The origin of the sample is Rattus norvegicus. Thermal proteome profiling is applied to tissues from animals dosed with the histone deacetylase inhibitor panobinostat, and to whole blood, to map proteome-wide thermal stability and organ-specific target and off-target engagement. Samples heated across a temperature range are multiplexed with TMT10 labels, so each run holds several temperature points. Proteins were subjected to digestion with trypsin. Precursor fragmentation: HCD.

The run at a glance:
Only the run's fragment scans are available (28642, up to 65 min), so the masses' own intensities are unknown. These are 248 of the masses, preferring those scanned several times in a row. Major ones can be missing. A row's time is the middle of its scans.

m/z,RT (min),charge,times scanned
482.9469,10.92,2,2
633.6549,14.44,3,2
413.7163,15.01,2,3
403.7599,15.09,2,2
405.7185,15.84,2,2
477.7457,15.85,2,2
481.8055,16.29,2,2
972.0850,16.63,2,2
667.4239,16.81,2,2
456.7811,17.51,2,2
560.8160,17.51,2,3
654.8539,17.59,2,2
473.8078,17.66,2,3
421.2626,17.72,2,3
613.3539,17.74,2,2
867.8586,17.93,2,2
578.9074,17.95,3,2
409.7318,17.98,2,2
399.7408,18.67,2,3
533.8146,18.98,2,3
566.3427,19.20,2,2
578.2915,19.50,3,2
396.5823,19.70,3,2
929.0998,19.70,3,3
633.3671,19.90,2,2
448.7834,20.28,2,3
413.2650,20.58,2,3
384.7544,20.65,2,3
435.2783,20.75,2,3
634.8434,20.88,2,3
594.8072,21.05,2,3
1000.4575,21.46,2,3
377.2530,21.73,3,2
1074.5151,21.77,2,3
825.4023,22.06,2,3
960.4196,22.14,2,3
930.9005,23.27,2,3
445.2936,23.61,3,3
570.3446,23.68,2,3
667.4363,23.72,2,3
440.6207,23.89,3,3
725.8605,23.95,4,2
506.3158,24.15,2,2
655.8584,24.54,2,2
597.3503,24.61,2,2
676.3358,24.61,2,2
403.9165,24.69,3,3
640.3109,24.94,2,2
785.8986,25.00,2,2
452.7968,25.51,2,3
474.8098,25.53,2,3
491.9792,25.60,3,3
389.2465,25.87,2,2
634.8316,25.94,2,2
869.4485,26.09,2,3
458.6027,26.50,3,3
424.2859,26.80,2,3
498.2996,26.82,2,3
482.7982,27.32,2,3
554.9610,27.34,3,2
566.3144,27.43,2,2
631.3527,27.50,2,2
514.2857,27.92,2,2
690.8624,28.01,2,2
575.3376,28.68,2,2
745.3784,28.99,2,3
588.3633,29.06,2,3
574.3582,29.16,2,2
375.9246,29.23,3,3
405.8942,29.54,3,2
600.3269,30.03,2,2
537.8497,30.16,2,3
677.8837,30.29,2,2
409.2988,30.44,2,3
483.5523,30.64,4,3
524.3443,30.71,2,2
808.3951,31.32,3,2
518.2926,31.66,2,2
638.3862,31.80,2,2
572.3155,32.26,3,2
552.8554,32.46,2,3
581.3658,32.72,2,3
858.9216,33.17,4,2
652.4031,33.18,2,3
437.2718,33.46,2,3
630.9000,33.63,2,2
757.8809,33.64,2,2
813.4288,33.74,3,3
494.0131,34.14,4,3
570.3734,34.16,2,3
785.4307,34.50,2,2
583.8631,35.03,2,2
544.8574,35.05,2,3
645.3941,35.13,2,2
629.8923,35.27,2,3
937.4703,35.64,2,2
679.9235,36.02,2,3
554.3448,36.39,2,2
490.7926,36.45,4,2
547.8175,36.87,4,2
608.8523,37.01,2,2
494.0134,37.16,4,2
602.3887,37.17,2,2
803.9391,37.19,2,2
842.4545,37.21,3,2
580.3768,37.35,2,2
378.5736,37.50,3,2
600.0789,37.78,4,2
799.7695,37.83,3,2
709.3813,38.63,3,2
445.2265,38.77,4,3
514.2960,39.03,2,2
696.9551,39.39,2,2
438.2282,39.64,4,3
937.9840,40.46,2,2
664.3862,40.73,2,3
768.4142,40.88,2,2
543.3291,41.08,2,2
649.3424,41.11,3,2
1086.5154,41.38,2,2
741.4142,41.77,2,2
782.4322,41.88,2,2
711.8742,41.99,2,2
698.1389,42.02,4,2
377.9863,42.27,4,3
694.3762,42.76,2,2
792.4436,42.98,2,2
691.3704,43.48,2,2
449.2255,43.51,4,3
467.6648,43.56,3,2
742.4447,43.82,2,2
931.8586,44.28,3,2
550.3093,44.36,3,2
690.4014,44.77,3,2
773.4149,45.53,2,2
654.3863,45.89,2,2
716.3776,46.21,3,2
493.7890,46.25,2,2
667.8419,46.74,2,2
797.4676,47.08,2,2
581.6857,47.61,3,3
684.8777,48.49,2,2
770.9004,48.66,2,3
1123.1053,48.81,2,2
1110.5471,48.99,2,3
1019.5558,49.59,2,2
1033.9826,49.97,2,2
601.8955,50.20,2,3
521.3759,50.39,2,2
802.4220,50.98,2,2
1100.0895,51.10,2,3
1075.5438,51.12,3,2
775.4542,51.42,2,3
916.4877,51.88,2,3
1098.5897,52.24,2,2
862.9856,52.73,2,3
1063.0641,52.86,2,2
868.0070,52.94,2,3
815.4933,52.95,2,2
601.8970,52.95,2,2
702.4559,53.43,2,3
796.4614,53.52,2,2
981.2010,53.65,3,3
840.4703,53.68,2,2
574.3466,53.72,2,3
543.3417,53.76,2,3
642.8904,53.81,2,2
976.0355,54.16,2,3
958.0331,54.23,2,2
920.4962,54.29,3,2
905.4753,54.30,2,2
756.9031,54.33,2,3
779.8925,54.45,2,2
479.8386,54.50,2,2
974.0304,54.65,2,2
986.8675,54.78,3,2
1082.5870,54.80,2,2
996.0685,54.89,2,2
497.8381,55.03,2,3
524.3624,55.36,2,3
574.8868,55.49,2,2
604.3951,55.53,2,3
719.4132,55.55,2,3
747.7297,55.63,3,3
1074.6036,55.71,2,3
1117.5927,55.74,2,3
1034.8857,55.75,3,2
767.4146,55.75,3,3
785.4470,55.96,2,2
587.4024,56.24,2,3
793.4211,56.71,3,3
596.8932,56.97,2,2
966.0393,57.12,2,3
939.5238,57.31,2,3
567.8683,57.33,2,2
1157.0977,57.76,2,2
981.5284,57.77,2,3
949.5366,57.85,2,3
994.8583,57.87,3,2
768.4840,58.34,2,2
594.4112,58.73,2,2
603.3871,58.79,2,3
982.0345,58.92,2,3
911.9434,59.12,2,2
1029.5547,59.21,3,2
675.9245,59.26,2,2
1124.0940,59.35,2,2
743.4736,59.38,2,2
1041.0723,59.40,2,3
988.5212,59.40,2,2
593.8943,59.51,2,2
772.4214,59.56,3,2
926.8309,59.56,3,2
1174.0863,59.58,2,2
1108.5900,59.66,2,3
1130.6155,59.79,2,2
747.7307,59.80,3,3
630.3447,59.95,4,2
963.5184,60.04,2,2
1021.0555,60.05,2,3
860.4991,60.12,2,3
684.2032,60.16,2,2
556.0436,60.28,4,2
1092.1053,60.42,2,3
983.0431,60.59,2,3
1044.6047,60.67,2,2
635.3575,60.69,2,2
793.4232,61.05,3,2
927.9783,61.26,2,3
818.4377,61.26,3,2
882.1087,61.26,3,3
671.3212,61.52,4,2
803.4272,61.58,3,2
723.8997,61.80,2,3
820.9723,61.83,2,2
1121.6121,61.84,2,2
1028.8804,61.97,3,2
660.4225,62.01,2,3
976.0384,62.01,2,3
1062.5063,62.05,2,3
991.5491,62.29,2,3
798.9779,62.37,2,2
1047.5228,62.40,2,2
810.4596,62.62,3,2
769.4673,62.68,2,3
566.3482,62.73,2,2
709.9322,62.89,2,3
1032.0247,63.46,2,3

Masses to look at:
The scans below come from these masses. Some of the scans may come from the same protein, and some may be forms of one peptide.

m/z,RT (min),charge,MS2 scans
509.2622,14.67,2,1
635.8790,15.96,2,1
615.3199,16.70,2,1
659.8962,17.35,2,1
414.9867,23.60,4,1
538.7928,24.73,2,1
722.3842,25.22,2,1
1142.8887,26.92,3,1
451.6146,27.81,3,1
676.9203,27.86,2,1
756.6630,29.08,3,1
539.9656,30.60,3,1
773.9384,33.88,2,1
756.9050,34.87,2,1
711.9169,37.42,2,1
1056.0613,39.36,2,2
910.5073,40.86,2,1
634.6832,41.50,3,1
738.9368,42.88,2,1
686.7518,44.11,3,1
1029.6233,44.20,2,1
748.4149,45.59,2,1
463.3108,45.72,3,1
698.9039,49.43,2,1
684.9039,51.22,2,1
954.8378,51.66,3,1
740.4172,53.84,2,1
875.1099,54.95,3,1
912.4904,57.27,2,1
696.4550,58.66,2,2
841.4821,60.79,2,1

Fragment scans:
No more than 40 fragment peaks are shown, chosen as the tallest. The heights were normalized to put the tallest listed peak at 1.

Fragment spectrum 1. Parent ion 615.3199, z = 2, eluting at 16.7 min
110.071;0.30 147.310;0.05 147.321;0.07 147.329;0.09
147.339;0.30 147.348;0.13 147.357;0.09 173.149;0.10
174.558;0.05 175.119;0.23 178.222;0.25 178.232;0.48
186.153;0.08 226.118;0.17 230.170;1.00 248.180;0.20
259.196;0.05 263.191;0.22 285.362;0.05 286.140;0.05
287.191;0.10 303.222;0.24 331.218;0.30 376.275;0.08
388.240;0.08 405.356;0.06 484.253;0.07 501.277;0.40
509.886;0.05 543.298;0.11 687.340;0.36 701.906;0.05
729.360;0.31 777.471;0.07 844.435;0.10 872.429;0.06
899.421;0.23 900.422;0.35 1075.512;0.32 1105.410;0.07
Peak annotations: 230.17 intact tag, 501.28 y4, 687.34 y6, 729.36 b5, 331.22 b1, 303.22 a1, 899.42 y8, 175.12 y1, 543.30 b3, 484.25 y4-NH3
Candidates:
1) (+229.16)-TPDGEPQTR (confidence 50%)

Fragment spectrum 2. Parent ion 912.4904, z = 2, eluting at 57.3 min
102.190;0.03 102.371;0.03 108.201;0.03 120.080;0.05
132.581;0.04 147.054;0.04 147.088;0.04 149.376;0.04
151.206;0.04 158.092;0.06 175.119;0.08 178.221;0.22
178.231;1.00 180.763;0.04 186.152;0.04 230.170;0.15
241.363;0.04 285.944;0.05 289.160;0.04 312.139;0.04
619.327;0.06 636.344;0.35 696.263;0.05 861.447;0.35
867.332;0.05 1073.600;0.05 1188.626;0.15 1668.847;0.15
Peak annotations: 861.45 b6, 636.34 y5, 1188.63 b9, 230.17 intact tag, 175.12 y1, 619.33 b4, 158.09 y1-NH3, 120.08 imm F, 1073.60 b8, 289.16 y2
Candidates:
1) (+229.16)-SNSTLEVLDLSFNR (confidence 90%)

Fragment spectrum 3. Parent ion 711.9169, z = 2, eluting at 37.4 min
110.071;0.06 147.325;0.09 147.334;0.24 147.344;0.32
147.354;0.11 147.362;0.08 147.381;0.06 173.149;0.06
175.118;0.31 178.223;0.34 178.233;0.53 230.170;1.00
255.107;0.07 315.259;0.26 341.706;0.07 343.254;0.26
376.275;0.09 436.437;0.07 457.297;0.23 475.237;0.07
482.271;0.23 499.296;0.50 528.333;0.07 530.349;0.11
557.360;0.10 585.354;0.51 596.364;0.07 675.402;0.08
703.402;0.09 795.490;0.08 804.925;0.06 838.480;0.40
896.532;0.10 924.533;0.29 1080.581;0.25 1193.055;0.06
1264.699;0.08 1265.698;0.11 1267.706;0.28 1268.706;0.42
Peak annotations: 230.17 intact tag, 585.35 b3, 499.30 y4, 838.48 y7, 175.12 y1, 924.53 b6, 343.25 b1, 315.26 a1, 1080.58 y9, 457.30 b2, 482.27 y4-NH3, 896.53 a6, 557.36 a3, 703.40 p-NH3²⁺, 795.49 b5
Candidates:
1) (+229.16)-INQPIEPLNR (confidence 99%)

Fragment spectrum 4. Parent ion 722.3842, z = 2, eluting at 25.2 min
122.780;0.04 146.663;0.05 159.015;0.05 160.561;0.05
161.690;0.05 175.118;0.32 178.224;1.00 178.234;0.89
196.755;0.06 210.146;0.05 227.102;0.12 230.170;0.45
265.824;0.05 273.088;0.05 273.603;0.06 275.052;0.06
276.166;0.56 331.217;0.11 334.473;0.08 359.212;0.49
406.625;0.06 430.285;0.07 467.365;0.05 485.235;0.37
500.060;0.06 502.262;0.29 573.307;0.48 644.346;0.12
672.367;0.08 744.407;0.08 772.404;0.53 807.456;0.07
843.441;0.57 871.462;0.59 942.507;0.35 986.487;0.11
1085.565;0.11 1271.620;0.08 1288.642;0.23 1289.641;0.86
Peak annotations: 871.46 y8, 843.44 b6, 276.17 y2, 772.40 b5, 359.21 b1, 573.31 b3, 230.17 intact tag, 485.24 y4-NH3, 942.51 b7, 175.12 y1, 502.26 y4, 227.10 internal PE, 644.35 b4, 331.22 a1, 986.49 y9, 1085.57 y10, 744.41 a5, 672.37 y6, 430.29 a2
Candidates:
1) (+229.16)-EVDAQAVPETR (confidence 99%)

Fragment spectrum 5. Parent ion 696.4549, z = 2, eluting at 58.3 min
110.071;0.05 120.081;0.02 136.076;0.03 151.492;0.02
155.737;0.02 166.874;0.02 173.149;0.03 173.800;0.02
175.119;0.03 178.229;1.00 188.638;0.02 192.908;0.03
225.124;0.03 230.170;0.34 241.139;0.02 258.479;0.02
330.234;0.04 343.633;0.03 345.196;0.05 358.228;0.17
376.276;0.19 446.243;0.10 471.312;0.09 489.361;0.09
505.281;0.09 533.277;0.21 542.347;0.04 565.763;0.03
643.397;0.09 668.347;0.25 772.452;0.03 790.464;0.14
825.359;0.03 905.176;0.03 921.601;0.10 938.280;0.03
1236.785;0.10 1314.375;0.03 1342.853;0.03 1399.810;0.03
Peak annotations: 230.17 intact tag, 376.28 y1, 358.23 b1, 790.46 b5, 921.60 y6, 489.36 y2, 471.31 b2, 643.40 b4, 330.23 a1, 542.35 b3, 772.45 b5-H2O, 120.08 imm F
Candidates:
1) (+229.16)-QLATFILK(+229.16) (confidence 99%)

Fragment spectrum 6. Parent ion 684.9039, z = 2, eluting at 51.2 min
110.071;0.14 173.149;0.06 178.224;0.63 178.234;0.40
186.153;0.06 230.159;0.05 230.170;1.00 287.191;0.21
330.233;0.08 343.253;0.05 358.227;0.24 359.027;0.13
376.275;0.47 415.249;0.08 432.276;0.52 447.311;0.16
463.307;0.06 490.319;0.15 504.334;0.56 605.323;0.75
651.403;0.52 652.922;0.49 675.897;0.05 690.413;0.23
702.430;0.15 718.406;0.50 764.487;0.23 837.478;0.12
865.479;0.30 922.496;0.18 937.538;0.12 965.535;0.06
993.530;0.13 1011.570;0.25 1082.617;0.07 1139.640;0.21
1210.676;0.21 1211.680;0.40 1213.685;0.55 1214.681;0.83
Peak annotations: 230.17 intact tag, 605.32 b4, 504.33 y3, 651.40 y4, 718.41 b5, 376.28 y1, 865.48 b6, 358.23 b2, 690.41 a5, 764.49 y5, 287.19 b1, 922.50 b7, 447.31 y2, 993.53 b8, 937.54 y6-NH3, 837.48 a6, 330.23 a2, 415.25 b3, 1082.62 y8, 965.54 a8, 675.90 p-H2O²⁺
Candidates:
1) (+229.16)-GAGW(+3.99)LFGAK(+229.16) (confidence 90%)

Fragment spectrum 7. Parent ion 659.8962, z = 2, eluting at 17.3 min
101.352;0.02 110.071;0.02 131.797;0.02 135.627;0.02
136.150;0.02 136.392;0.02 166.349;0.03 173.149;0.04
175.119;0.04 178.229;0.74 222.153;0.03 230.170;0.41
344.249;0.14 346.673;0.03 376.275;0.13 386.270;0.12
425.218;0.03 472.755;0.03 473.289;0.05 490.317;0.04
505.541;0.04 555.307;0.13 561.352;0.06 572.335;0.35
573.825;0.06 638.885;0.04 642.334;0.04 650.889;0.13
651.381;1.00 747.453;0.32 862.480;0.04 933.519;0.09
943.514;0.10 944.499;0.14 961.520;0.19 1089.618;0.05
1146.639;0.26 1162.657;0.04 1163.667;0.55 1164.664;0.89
Peak annotations: 651.38 p-NH3²⁺, 230.17 intact tag, 572.34 b3, 747.45 y5, 650.89 p-H2O²⁺, 555.31 b3-NH3, 376.28 y1, 386.27 b1, 943.51 b7, 933.52 y7, 561.35 y3, 473.29 y2-NH3, 642.33 b4-NH3, 862.48 y6, 490.32 y2
Candidates:
1) (+229.16)-RADSVANK(+229.16) (confidence 99%)

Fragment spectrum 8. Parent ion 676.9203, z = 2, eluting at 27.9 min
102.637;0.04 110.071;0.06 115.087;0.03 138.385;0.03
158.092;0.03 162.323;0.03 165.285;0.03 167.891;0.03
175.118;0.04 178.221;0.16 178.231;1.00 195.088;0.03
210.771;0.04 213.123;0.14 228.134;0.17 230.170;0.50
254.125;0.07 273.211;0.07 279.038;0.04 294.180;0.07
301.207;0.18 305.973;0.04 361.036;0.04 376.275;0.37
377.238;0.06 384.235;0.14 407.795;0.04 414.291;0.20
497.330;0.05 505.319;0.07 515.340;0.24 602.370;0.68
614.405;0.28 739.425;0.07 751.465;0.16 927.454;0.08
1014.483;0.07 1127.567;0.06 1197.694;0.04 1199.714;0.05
Peak annotations: 602.37 y3, 230.17 intact tag, 376.28 y1, 614.41 b4, 515.34 b3, 414.29 b2, 301.21 b1, 751.47 b5, 739.43 y4, 273.21 a1, 505.32 y2, 110.07 imm H, 497.33 b3-H2O
Candidates:
1) (+229.16)-AITVHPEK(+229.16) (confidence 99%)

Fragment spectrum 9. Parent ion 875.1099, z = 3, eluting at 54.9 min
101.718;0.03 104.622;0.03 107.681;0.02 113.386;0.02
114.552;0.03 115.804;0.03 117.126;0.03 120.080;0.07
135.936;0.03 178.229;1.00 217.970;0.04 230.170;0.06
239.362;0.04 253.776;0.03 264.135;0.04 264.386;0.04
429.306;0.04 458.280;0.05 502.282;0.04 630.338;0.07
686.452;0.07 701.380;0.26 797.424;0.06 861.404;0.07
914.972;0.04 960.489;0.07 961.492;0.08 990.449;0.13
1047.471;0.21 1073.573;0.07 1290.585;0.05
Peak annotations: 701.38 b5, 1047.47 b8, 990.45 b7, 961.49 y8 M+1, 1073.57 y9, 960.49 y8, 861.40 b6, 120.08 imm F, 630.34 b4, 230.17 intact tag, 797.42 y7, 1290.59 b11, 502.28 b3
Candidates:
1) (+229.16)-SGQQAC(+57.02)EGVGSFLLYSVHEGIR (confidence 90%)

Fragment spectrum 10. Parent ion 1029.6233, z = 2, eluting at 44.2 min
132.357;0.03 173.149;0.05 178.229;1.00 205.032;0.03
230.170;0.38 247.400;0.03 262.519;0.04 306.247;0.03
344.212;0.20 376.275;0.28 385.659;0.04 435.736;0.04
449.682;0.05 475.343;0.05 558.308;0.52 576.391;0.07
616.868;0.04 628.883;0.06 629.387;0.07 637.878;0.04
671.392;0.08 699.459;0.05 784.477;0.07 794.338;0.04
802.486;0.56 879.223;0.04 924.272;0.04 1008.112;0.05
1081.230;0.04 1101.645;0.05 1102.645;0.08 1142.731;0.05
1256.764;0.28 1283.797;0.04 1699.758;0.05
Peak annotations: 802.49 y5, 558.31 b3, 230.17 intact tag, 1256.76 b7, 376.28 y1, 344.21 b1, 671.39 b4, 576.39 y3, 784.48 b5, 629.39 b7²⁺ M+1, 628.88 b7²⁺, 475.34 y2, 699.46 internal DILK(+229.16)
Candidates:
1) (+229.16)-NVDILK(+229.16)DPETVK(+229.16) (confidence 99%)

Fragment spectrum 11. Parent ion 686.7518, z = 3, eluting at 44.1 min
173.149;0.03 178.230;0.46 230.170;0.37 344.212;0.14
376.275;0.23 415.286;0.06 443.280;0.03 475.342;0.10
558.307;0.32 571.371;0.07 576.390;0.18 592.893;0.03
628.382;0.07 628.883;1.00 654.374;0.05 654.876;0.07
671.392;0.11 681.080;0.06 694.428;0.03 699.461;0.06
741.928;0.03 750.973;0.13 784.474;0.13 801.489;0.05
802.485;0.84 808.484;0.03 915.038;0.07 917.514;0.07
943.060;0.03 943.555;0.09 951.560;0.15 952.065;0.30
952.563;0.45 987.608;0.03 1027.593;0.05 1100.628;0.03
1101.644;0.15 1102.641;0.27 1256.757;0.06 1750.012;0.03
The same neutral mass as scan 10, at another charge and at about the same time. The peaks in common include that scan's b4, b5, b7, b7²⁺, y1, y2, y3 and y5.
Peak annotations: 628.88 b7²⁺, 802.49 y5, 230.17 intact tag, 558.31 b3, 376.28 y1, 576.39 y3, 344.21 b1, 750.97 y9²⁺, 784.47 b5, 671.39 b4, 475.34 y2, 917.51 y6, 571.37 b6²⁺, 681.08 p-NH3³⁺, 415.29 a2, 699.46 internal DILK(+229.16), 1256.76 b7, 741.93 b9²⁺, 808.48 y10²⁺, 694.43 y8²⁺, 443.28 b2
Candidates:
1) (+229.16)-NVDILK(+229.16)DPETVK(+229.16) (confidence 99%)

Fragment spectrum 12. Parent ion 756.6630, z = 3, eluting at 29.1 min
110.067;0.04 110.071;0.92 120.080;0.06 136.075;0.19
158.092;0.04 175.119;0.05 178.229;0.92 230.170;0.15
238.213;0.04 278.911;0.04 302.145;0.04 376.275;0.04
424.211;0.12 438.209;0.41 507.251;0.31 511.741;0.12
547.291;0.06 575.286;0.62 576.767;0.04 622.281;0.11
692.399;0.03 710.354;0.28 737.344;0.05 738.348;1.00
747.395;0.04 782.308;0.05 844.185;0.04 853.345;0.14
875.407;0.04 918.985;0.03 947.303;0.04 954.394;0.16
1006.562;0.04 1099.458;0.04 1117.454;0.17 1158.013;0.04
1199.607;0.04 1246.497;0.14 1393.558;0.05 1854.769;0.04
Peak annotations: 738.35 b4, 110.07 imm H, 575.29 b3, 438.21 b5²⁺, 507.25 y5, 710.35 a4, 136.08 imm Y, 1117.45 y10, 954.39 y9, 230.17 intact tag, 853.35 y8, 1246.50 y11, 511.74 b6²⁺, 622.28 y6, 547.29 a3, 120.08 imm F, 782.31 y7, 1393.56 y12, 175.12 y1, 875.41 b5, 302.15 y3-NH3, 158.09 y1-NH3
Candidates:
1) (+229.16)-ESEYHFEYTAC(+57.02)DSTGSR (confidence 99%)

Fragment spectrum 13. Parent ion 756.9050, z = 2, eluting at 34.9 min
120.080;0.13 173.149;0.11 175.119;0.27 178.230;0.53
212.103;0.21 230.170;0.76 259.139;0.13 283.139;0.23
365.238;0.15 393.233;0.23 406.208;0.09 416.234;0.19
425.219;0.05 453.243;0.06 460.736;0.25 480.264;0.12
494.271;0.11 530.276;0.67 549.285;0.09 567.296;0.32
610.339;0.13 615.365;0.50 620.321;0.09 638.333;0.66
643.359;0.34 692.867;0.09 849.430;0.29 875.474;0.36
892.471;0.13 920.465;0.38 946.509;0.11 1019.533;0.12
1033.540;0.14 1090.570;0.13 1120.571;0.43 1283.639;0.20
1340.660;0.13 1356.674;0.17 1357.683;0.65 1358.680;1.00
Peak annotations: 230.17 intact tag, 638.33 b4, 1120.57 y11, 920.47 b7, 875.47 y8, 567.30 b3, 849.43 b6, 175.12 y1, 393.23 b1, 283.14 internal APN, 212.10 internal PN, 365.24 a1, 1033.54 y10, 1090.57 b9, 610.34 a4, 892.47 a7, 259.14 y2-NH3, 120.08 imm F, 480.26 b2, 1019.53 b8, 946.51 y9, 494.27 y4, 549.29 b3-H2O, 620.32 b4-H2O, 406.21 y3-NH3, 453.24 internal PNAVA
Candidates:
1) (+229.16)-YSSAPNAVAFTR (confidence 99%)

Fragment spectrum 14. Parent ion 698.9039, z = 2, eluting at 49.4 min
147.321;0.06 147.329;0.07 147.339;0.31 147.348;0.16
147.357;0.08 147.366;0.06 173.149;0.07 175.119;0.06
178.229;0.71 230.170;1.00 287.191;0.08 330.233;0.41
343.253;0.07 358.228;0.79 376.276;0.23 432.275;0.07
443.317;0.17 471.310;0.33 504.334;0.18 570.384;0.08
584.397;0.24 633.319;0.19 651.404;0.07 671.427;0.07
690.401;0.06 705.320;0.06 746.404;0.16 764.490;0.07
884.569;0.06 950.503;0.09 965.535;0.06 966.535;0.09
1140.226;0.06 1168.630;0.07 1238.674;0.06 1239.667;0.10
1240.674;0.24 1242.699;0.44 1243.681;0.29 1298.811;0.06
Against scan 6, the neutral mass is about 28.00 Da heavier. Shared peaks include that scan's b1, b2, y1, y3, y4 and y5. Shifted by that mass: scan 6's b4 to 633.32, b5 to 746.40.
Peak annotations: 230.17 intact tag, 358.23 b2, 330.23 a2, 376.28 y1, 633.32 b4, 504.33 y3, 746.40 b5, 287.19 b1, 764.49 y5, 651.40 y4, 965.54 y6-NH3
Candidates:
1) (+229.16)-GAGW(+31.99)LFGAK(+229.16) (confidence 90%)

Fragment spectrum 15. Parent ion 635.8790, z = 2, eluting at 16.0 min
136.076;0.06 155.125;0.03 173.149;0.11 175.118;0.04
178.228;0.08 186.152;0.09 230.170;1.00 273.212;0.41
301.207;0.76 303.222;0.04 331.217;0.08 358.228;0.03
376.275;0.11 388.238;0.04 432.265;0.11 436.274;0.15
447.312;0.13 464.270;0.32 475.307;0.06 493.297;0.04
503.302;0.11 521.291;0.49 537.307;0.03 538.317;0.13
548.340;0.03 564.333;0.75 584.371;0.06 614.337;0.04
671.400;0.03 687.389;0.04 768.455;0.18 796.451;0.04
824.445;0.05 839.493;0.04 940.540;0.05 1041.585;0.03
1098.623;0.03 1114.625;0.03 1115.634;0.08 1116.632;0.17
Peak annotations: 230.17 intact tag, 768.46 y5, 447.31 y2, 376.28 y1, 503.30 b3, 432.27 b2, 331.22 b1, 475.31 a3, 584.37 y3, 824.45 b6, 940.54 y7, 303.22 a1, 839.49 y6, 687.39 b5, 796.45 a6, 671.40 y4
Candidates:
1) (+229.16)-TTAPSHAK(+229.16) (confidence 99%)

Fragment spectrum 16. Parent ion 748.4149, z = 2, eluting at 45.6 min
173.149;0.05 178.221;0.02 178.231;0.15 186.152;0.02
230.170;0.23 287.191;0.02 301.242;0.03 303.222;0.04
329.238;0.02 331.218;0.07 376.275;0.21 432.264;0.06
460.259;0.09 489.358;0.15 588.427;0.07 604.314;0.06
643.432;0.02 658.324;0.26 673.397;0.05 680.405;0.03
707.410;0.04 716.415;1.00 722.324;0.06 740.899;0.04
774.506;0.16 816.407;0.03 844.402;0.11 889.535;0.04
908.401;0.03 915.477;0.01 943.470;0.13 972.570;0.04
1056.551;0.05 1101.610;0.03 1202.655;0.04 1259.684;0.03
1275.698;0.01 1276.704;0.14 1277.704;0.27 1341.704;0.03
Peak annotations: 716.42 p-CH4SO²⁺, 658.32 b4-CH4SO, 230.17 intact tag, 376.28 y1, 774.51 y4, 489.36 y2, 943.47 b6-CH4SO, 844.40 b5-CH4SO, 460.26 b2, 331.22 b1, 588.43 y3, 432.26 a2, 722.32 b4, 1056.55 b7-CH4SO, 972.57 y6-CH4SO, 889.54 y5, 303.22 a1, 908.40 b5, 1101.61 y7-CH4SO
Candidates:
1) (+229.16)-TEM(+15.99)DWVLK(+229.16) (confidence 99%)

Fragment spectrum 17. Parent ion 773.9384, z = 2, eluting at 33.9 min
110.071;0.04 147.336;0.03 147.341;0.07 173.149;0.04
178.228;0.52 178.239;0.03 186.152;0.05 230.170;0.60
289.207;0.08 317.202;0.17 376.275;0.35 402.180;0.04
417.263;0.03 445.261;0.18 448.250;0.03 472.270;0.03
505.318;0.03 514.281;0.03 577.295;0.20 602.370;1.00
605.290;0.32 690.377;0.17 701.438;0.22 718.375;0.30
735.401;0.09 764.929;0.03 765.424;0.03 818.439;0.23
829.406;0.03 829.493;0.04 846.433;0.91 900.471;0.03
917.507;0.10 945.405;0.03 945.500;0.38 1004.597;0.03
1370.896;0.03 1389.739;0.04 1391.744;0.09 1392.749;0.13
Peak annotations: 602.37 y3, 846.43 b5, 230.17 intact tag, 945.50 b6, 376.28 y1, 605.29 b3, 718.38 b4, 818.44 a5, 701.44 y4, 577.30 a3, 445.26 b2, 317.20 b1, 690.38 a4, 917.51 a6, 289.21 a1, 829.49 y5, 402.18 internal QC(+57.02)L, 829.41 b5-NH3, 765.42 p-NH3²⁺, 505.32 y2, 764.93 p-H2O²⁺, 417.26 a2
Candidates:
1) (+229.16)-SQC(+57.02)LQVPEK(+229.16) (confidence 99%)

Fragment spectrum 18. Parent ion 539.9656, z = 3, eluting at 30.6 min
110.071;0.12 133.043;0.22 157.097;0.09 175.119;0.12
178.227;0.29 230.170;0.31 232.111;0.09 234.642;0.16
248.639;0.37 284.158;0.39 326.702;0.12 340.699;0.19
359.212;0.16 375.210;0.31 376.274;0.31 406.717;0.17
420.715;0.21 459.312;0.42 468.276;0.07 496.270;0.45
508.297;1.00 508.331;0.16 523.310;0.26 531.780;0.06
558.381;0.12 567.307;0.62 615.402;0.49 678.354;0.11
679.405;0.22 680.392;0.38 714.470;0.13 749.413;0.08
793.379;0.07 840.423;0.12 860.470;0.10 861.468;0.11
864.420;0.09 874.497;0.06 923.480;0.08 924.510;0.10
Peak annotations: 567.31 b3, 615.40 y4-CH4SO, 496.27 b2, 459.31 y2-CH4SO, 284.16 b3²⁺, 680.39 b4, 248.64 b2²⁺, 376.27 y1, 230.17 intact tag, 523.31 y2, 679.41 y4, 133.04 imm C(cam), 420.72 b5²⁺, 340.70 b4²⁺, 359.21 b1, 714.47 y5-CH4SO, 110.07 imm H, 558.38 y3-CH4SO, 840.42 b5, 157.10 internal VG, 468.28 a2, 874.50 y6-CH4SO
Candidates:
1) (+229.16)-Q(+0.98)HALC(+57.02)VGVM(+15.99)K(+229.16) (confidence 99%)

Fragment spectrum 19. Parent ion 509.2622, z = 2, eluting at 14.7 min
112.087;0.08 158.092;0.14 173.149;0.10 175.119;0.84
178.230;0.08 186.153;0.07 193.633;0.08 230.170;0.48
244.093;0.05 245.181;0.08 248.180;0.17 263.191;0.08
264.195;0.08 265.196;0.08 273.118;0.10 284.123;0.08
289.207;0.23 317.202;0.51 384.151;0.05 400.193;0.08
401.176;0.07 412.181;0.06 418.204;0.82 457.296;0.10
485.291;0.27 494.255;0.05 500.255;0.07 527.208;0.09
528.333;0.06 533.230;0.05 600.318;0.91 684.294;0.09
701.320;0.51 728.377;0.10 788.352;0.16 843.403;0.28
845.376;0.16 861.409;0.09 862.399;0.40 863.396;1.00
Peak annotations: 600.32 b4, 175.12 y1, 418.20 y3, 701.32 y6, 317.20 b1, 230.17 intact tag, 843.40 b6, 485.29 b3, 289.21 a1, 158.09 y1-NH3, 273.12 y2-NH3, 457.30 a3, 728.38 b5, 684.29 y6-NH3, 527.21 internal PADQD, 112.09 imm R-NH3, 400.19 y3-H2O, 284.12 internal PAD, 401.18 y3-NH3, 500.26 p-H2O²⁺, 412.18 internal PADQ, 533.23 y4, 244.09 internal DQ
Candidates:
1) (+229.16)-SPADQDR (confidence 99%)

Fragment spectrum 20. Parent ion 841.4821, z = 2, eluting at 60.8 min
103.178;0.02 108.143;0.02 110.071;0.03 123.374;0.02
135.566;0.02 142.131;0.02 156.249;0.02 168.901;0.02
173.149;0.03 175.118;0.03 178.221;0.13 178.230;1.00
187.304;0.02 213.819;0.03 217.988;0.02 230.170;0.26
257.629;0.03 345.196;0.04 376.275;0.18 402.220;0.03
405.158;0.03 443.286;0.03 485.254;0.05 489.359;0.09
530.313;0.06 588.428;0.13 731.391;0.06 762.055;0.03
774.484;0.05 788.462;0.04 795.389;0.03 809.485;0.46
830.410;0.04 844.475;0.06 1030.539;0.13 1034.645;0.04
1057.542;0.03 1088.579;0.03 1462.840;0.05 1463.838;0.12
Peak annotations: 809.49 p-CH4SO²⁺, 230.17 intact tag, 376.28 y1, 1030.54 b8-CH4SO, 588.43 y3, 489.36 y2, 844.48 b6-CH4SO, 731.39 b5-CH4SO, 485.25 b3-CH4SO, 774.48 y5, 345.20 b1, 1034.65 y7, 795.39 b5, 402.22 b2
Candidates:
1) (+229.16)-DGM(+15.99)VFLADVLK(+229.16) (confidence 99%)

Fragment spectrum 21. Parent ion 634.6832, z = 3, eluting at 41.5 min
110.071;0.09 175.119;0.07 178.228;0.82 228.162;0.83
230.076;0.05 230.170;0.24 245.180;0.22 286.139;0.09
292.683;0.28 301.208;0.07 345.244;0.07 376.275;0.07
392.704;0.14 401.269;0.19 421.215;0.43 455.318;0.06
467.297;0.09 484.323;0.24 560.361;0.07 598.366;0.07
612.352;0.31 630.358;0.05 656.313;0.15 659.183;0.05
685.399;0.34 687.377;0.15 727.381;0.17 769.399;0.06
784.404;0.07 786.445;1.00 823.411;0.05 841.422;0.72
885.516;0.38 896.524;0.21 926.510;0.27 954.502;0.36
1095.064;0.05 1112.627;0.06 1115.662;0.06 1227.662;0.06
Peak annotations: 786.45 y7, 885.52 y8, 685.40 y6, 612.35 b4-CH4SO, 484.32 y4, 230.17 intact tag, 467.30 y4-NH3, 301.21 b1, 598.37 y5
Candidates:
1) (+229.16)-AM(+15.99)VENGGLVTSNPLRV (confidence 90%)

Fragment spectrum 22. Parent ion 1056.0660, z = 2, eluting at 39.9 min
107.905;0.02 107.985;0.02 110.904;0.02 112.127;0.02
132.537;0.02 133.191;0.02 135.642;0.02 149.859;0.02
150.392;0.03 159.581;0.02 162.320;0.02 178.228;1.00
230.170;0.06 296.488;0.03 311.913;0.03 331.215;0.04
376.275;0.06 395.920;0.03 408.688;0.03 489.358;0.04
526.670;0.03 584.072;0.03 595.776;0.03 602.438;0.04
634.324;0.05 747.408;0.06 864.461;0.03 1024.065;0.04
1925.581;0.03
Peak annotations: 230.17 intact tag, 747.41 b5, 376.28 y1, 634.32 b4, 1024.07 p-CH4SO²⁺, 602.44 y3, 489.36 y2, 331.22 b1
Candidates:
1) (+229.16)-TSESLC(+57.02)QNNM(+15.99)VILK(+229.16) (confidence 90%)

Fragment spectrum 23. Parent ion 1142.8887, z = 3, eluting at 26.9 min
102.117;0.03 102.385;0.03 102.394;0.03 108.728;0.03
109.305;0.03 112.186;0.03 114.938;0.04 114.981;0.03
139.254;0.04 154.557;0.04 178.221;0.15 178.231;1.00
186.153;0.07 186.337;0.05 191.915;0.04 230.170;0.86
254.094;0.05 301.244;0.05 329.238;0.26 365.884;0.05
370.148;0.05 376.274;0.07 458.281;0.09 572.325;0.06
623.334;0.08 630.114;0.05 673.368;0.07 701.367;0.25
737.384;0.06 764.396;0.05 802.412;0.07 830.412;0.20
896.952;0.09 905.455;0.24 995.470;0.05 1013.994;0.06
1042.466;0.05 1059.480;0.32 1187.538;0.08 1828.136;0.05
Peak annotations: 230.17 intact tag, 1059.48 b7, 329.24 b1, 701.37 b4, 905.46 y12²⁺, 830.41 b5, 896.95 y12-NH3²⁺, 458.28 b2, 623.33 y3, 1187.54 b8, 802.41 a5, 673.37 a4, 376.27 y1, 737.38 y4, 572.33 b3, 301.24 a1, 995.47 y6, 1042.47 b7-NH3
Candidates:
1) (+229.16)-VENEENDQTLSEPGESSK(+229.16)EENC(+57.02)SK(+229.16) (confidence 99%)

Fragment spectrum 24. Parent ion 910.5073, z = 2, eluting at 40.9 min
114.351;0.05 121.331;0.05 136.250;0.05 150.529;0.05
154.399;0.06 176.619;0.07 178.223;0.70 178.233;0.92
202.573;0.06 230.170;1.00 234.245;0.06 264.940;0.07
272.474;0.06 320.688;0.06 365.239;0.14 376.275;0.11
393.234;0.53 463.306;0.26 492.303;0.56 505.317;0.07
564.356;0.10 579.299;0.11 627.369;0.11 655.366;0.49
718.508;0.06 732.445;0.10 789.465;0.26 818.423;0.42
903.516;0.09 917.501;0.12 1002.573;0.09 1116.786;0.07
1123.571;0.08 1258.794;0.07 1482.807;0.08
Peak annotations: 230.17 intact tag, 492.30 b2, 393.23 b1, 655.37 b3, 818.42 b4, 789.47 y6, 463.31 y2, 365.24 a1, 917.50 b5, 376.28 y1, 627.37 a3, 732.45 y5, 564.36 y3, 903.52 y7, 1002.57 y8
Candidates:
1) (+229.16)-YVYYVNGPATSK(+229.16) (confidence 99%)

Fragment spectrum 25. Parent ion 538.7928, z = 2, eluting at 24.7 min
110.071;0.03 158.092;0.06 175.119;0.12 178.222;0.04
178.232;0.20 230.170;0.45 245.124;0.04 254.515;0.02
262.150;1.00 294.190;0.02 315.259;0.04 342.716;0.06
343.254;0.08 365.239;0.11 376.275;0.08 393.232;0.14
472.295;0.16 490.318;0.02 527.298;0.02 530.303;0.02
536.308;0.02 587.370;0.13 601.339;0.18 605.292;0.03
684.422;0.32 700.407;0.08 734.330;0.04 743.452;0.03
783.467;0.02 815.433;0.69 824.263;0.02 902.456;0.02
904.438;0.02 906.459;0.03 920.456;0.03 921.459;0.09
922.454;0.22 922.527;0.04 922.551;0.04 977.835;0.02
Peak annotations: 262.15 y2, 815.43 b5, 230.17 intact tag, 601.34 b3, 472.30 b2, 175.12 y1, 343.25 b1, 700.41 b4, 158.09 y1-NH3, 245.12 y2-NH3, 315.26 a1, 734.33 y6, 605.29 y5
Candidates:
1) (+229.16)-IEEVDSR (confidence 98%)

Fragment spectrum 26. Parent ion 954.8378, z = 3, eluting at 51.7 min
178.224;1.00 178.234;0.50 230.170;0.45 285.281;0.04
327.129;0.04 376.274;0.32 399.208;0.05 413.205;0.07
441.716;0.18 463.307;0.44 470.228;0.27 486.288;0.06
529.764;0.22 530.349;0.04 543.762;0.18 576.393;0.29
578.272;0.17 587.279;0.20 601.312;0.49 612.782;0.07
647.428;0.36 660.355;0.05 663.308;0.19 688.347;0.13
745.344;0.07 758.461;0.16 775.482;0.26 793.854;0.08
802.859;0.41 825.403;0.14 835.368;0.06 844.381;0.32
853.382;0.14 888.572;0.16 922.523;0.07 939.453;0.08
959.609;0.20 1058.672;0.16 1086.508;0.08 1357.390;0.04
Peak annotations: 601.31 b3, 230.17 intact tag, 463.31 y2, 802.86 b13²⁺, 647.43 y4, 376.27 y1, 844.38 b14-H2O²⁺, 576.39 y3, 470.23 b7²⁺, 775.48 y5, 959.61 y7, 587.28 b9²⁺, 543.76 b8²⁺, 441.72 b6²⁺, 578.27 b9-H2O²⁺, 888.57 y6, 758.46 y5-NH3, 1058.67 y8, 853.38 b14²⁺, 825.40 b5, 688.35 b4, 1086.51 b8, 793.85 b13-H2O²⁺, 939.45 b7, 413.21 b5²⁺, 745.34 b12²⁺, 486.29 b2, 660.36 a4
Candidates:
1) (+229.16)-QQN(+0.98)SHGGFSSTQDTVVALQALSK(+229.16) (confidence 98%)

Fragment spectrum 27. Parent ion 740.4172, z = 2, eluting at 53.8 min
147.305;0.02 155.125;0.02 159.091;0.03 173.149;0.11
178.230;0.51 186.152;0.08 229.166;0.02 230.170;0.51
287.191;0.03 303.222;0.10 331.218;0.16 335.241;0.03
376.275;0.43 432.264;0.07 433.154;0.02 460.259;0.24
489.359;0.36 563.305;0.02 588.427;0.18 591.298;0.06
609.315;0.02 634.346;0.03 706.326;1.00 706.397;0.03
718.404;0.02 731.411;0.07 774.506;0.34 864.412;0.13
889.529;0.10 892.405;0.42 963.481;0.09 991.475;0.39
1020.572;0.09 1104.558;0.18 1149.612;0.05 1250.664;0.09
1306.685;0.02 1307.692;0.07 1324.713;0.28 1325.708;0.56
Against scan 16, this peptide measures about 16.00 Da lighter. Recurring here: that scan's b1, b2, y1, y2, y3, y4 and y5. Shifted by that mass: scan 16's b4 to 706.33, b5 to 892.41.
Peak annotations: 706.33 b4, 230.17 intact tag, 376.28 y1, 892.41 b5, 991.48 b6, 489.36 y2, 774.51 y4, 460.26 b2, 1104.56 b7, 588.43 y3, 331.22 b1, 864.41 a5, 889.53 y5, 303.22 a1, 1020.57 y6, 963.48 a6, 731.41 p-H2O²⁺, 432.26 a2, 591.30 b3, 1149.61 y7, 159.09 imm W, 433.15 internal MDW, 563.31 a3
Candidates:
1) (+229.16)-TEMDWVLK(+229.16) (confidence 99%)

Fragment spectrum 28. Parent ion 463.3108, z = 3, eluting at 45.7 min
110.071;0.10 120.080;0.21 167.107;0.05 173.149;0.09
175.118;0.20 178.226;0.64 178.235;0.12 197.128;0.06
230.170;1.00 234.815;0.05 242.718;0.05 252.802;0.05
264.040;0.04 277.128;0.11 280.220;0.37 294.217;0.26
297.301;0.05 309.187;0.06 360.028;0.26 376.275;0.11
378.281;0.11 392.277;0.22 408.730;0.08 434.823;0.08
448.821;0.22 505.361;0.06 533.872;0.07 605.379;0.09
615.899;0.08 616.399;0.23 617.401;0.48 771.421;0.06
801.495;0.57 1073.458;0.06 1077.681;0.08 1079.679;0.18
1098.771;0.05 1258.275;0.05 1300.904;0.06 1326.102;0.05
Peak annotations: 230.17 intact tag, 801.50 y7, 294.22 b1²⁺, 392.28 b3²⁺, 448.82 b4²⁺, 120.08 imm F, 175.12 y1, 605.38 y5, 533.87 b6²⁺, 505.36 b5²⁺
Candidates:
1) (+229.16)-K(+229.16)PVLLGFR (confidence 99%)

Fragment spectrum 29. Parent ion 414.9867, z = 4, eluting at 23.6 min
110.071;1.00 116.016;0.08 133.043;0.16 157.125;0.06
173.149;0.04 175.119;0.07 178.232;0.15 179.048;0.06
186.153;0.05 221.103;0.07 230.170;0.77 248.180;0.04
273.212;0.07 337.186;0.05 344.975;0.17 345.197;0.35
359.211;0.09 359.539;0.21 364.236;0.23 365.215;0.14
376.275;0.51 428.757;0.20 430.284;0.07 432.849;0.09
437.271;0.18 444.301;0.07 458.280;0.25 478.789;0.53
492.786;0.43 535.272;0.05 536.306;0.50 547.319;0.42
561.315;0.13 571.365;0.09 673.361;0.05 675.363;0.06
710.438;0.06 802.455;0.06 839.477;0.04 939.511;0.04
Peak annotations: 110.07 imm H, 230.17 intact tag, 376.28 y1, 536.31 y2, 492.79 b6²⁺, 345.20 b1, 458.28 b2, 364.24 b4²⁺, 428.76 b5²⁺, 133.04 imm C(cam), 561.32 b7²⁺, 571.37 b3, 430.28 a2, 710.44 b4-NH3, 337.19 y3²⁺, 673.36 y3, 535.27 y6-NH3²⁺, 839.48 b5-NH3
Candidates:
1) (+229.16)-DLLREQHC(+57.02)K(+229.16) (confidence 99%)

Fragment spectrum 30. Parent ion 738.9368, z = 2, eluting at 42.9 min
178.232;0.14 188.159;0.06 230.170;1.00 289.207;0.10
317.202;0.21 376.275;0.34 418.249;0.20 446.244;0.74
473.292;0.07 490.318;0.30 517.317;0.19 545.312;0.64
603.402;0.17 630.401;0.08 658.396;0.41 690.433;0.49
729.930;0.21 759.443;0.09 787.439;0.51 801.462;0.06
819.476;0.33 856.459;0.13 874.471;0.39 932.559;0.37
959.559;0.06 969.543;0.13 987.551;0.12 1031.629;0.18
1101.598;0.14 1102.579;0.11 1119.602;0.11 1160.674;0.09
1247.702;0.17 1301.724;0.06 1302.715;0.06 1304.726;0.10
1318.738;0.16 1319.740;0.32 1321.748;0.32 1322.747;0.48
Peak annotations: 230.17 intact tag, 446.24 b2, 545.31 b3, 787.44 b5, 690.43 y4, 658.40 b4, 874.47 b6, 932.56 y6, 376.28 y1, 819.48 y5, 490.32 y2, 729.93 p-H2O²⁺, 317.20 b1, 418.25 a2, 517.32 a3, 1031.63 y7, 603.40 y3, 1101.60 b8, 856.46 b6-H2O, 969.54 b7-H2O, 987.55 b7, 289.21 a1, 1160.67 y8, 759.44 a5, 630.40 a4, 473.29 y2-NH3, 801.46 y5-H2O, 959.56 a7
Candidates:
1) (+229.16)-SEVLESLNK(+229.16) (confidence 99%)

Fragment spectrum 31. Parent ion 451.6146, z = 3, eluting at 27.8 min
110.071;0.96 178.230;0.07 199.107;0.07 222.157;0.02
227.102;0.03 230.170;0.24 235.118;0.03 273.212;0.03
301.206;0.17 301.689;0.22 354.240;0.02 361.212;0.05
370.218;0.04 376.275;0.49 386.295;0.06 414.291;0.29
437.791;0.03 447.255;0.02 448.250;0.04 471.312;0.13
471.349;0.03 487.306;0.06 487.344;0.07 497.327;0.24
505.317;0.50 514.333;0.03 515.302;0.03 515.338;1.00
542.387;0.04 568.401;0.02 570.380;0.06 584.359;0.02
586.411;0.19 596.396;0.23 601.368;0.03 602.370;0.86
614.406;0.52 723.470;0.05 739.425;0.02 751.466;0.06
The same neutral mass as scan 8, in a different charge state and at about the same time. The peaks in common include scan 8's b2, b3, b4, b5, y1, y2, y3 and y4.
Peak annotations: 515.34 b3, 110.07 imm H, 602.37 y3, 614.41 b4, 505.32 y2, 376.28 y1, 414.29 b2, 497.33 b3-H2O, 230.17 intact tag, 596.40 b4-H2O, 301.69 y3²⁺, 586.41 a4, 301.21 b1, 487.34 a3, 199.11 internal PE-CO, 386.30 a2, 751.47 b5, 487.31 y2-H2O, 723.47 a5, 361.21 y4-H2O²⁺, 370.22 y4²⁺, 273.21 a1, 235.12 internal HP, 227.10 internal PE, 739.43 y4, 584.36 y3-H2O
Candidates:
1) (+229.16)-AITVHPEK(+229.16) (confidence 99%)

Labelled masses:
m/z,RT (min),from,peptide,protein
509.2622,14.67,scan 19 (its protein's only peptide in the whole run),(+229.16)-SPADQDR,Srp19 (rests on one peptide)
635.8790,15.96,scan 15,(+229.16)-TTAPSHAK(+229.16),Ppp1r10
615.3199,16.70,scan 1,(+229.16)-TPDGEPQTR (uncertain),"Kank3, if the peptide is right"
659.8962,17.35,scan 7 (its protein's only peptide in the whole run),(+229.16)-RADSVANK(+229.16),Otud7b (rests on one peptide)
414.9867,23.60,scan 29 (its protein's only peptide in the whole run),(+229.16)-DLLREQHC(+57.02)K(+229.16),Odf2 (rests on one peptide)
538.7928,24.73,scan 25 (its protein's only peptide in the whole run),(+229.16)-IEEVDSR,Shank1 (or a close relative) (rests on one peptide)
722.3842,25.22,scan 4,(+229.16)-EVDAQAVPETR,Kank3
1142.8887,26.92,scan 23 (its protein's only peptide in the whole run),(+229.16)-VENEENDQTLSEPGESSK(+229.16)EENC(+57.02)SK(+229.16),Sfr1 (rests on one peptide)
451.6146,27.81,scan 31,(+229.16)-AITVHPEK(+229.16),Lrp1
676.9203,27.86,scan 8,(+229.16)-AITVHPEK(+229.16),Lrp1
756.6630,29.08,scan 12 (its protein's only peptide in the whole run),(+229.16)-ESEYHFEYTAC(+57.02)DSTGSR,Elapor1 (rests on one peptide)
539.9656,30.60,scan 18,(+229.16)-Q(+0.98)HALC(+57.02)VGVM(+15.99)K(+229.16),Mcts1
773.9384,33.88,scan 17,(+229.16)-SQC(+57.02)LQVPEK(+229.16),Pdcd2l
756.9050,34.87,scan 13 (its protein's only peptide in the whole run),(+229.16)-YSSAPNAVAFTR,Ralgps2 (rests on one peptide)
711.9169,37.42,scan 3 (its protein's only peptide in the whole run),(+229.16)-INQPIEPLNR,Cfap90 (rests on one peptide)
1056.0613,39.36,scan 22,(+229.16)-TSESLC(+57.02)QNNM(+15.99)VILK(+229.16),Xpo1
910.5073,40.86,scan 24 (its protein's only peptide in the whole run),(+229.16)-YVYYVNGPATSK(+229.16),Gnpat (rests on one peptide)
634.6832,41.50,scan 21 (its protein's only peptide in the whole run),(+229.16)-AM(+15.99)VENGGLVTSNPLRV,Acadvl (rests on one peptide)
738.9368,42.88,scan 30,(+229.16)-SEVLESLNK(+229.16),A1m
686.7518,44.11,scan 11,(+229.16)-NVDILK(+229.16)DPETVK(+229.16),Xpo1
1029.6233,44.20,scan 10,(+229.16)-NVDILK(+229.16)DPETVK(+229.16),Xpo1
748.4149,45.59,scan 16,(+229.16)-TEM(+15.99)DWVLK(+229.16),Hnrnpf
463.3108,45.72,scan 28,(+229.16)-K(+229.16)PVLLGFR,Pdcd2l
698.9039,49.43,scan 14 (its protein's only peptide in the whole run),(+229.16)-GAGW(+31.99)LFGAK(+229.16),Ppp6c (rests on one peptide)
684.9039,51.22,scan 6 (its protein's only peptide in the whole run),(+229.16)-GAGW(+3.99)LFGAK(+229.16),Ppp6c (rests on one peptide)
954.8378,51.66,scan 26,(+229.16)-QQN(+0.98)SHGGFSSTQDTVVALQALSK(+229.16),A1m
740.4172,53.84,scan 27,(+229.16)-TEMDWVLK(+229.16),Hnrnpf
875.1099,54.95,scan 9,(+229.16)-SGQQAC(+57.02)EGVGSFLLYSVHEGIR,Lrp1
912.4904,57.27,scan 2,(+229.16)-SNSTLEVLDLSFNR,Lrrc34
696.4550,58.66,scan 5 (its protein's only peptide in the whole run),(+229.16)-QLATFILK(+229.16),Galc (rests on one peptide)
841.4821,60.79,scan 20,(+229.16)-DGM(+15.99)VFLADVLK(+229.16),Lrrc34

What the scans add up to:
- Scans 2 and 20: 2 peptides of Leucine-rich repeat-containing protein 34 (Lrrc34, Q4V8D9). These scans cover residues 260-284 of its 415 residues.
- Scans 8, 9 and 31: 2 peptides of Prolow-density lipoprotein receptor-related protein 1 (Lrp1, G3V928). These scans cover residues 1882-1903 and 2013-2020 of its 4545 residues.
- Scans 10, 11 and 22: 2 peptides of Exportin-1 (Xpo1, Q80U96). These scans cover residues 159-172 and 675-686 of its 1071 residues.
- Scans 17 and 28: 2 peptides of RCG53787 (Pdcd2l, A6JA87). These scans cover residues 6-13 and 98-106 of its 360 residues.
- Scans 26 and 30: 2 peptides of Alpha-1-macroglobulin (A1m, Q63041). These scans cover residues 1178-1186 and 1264-1286 of its 1500 residues.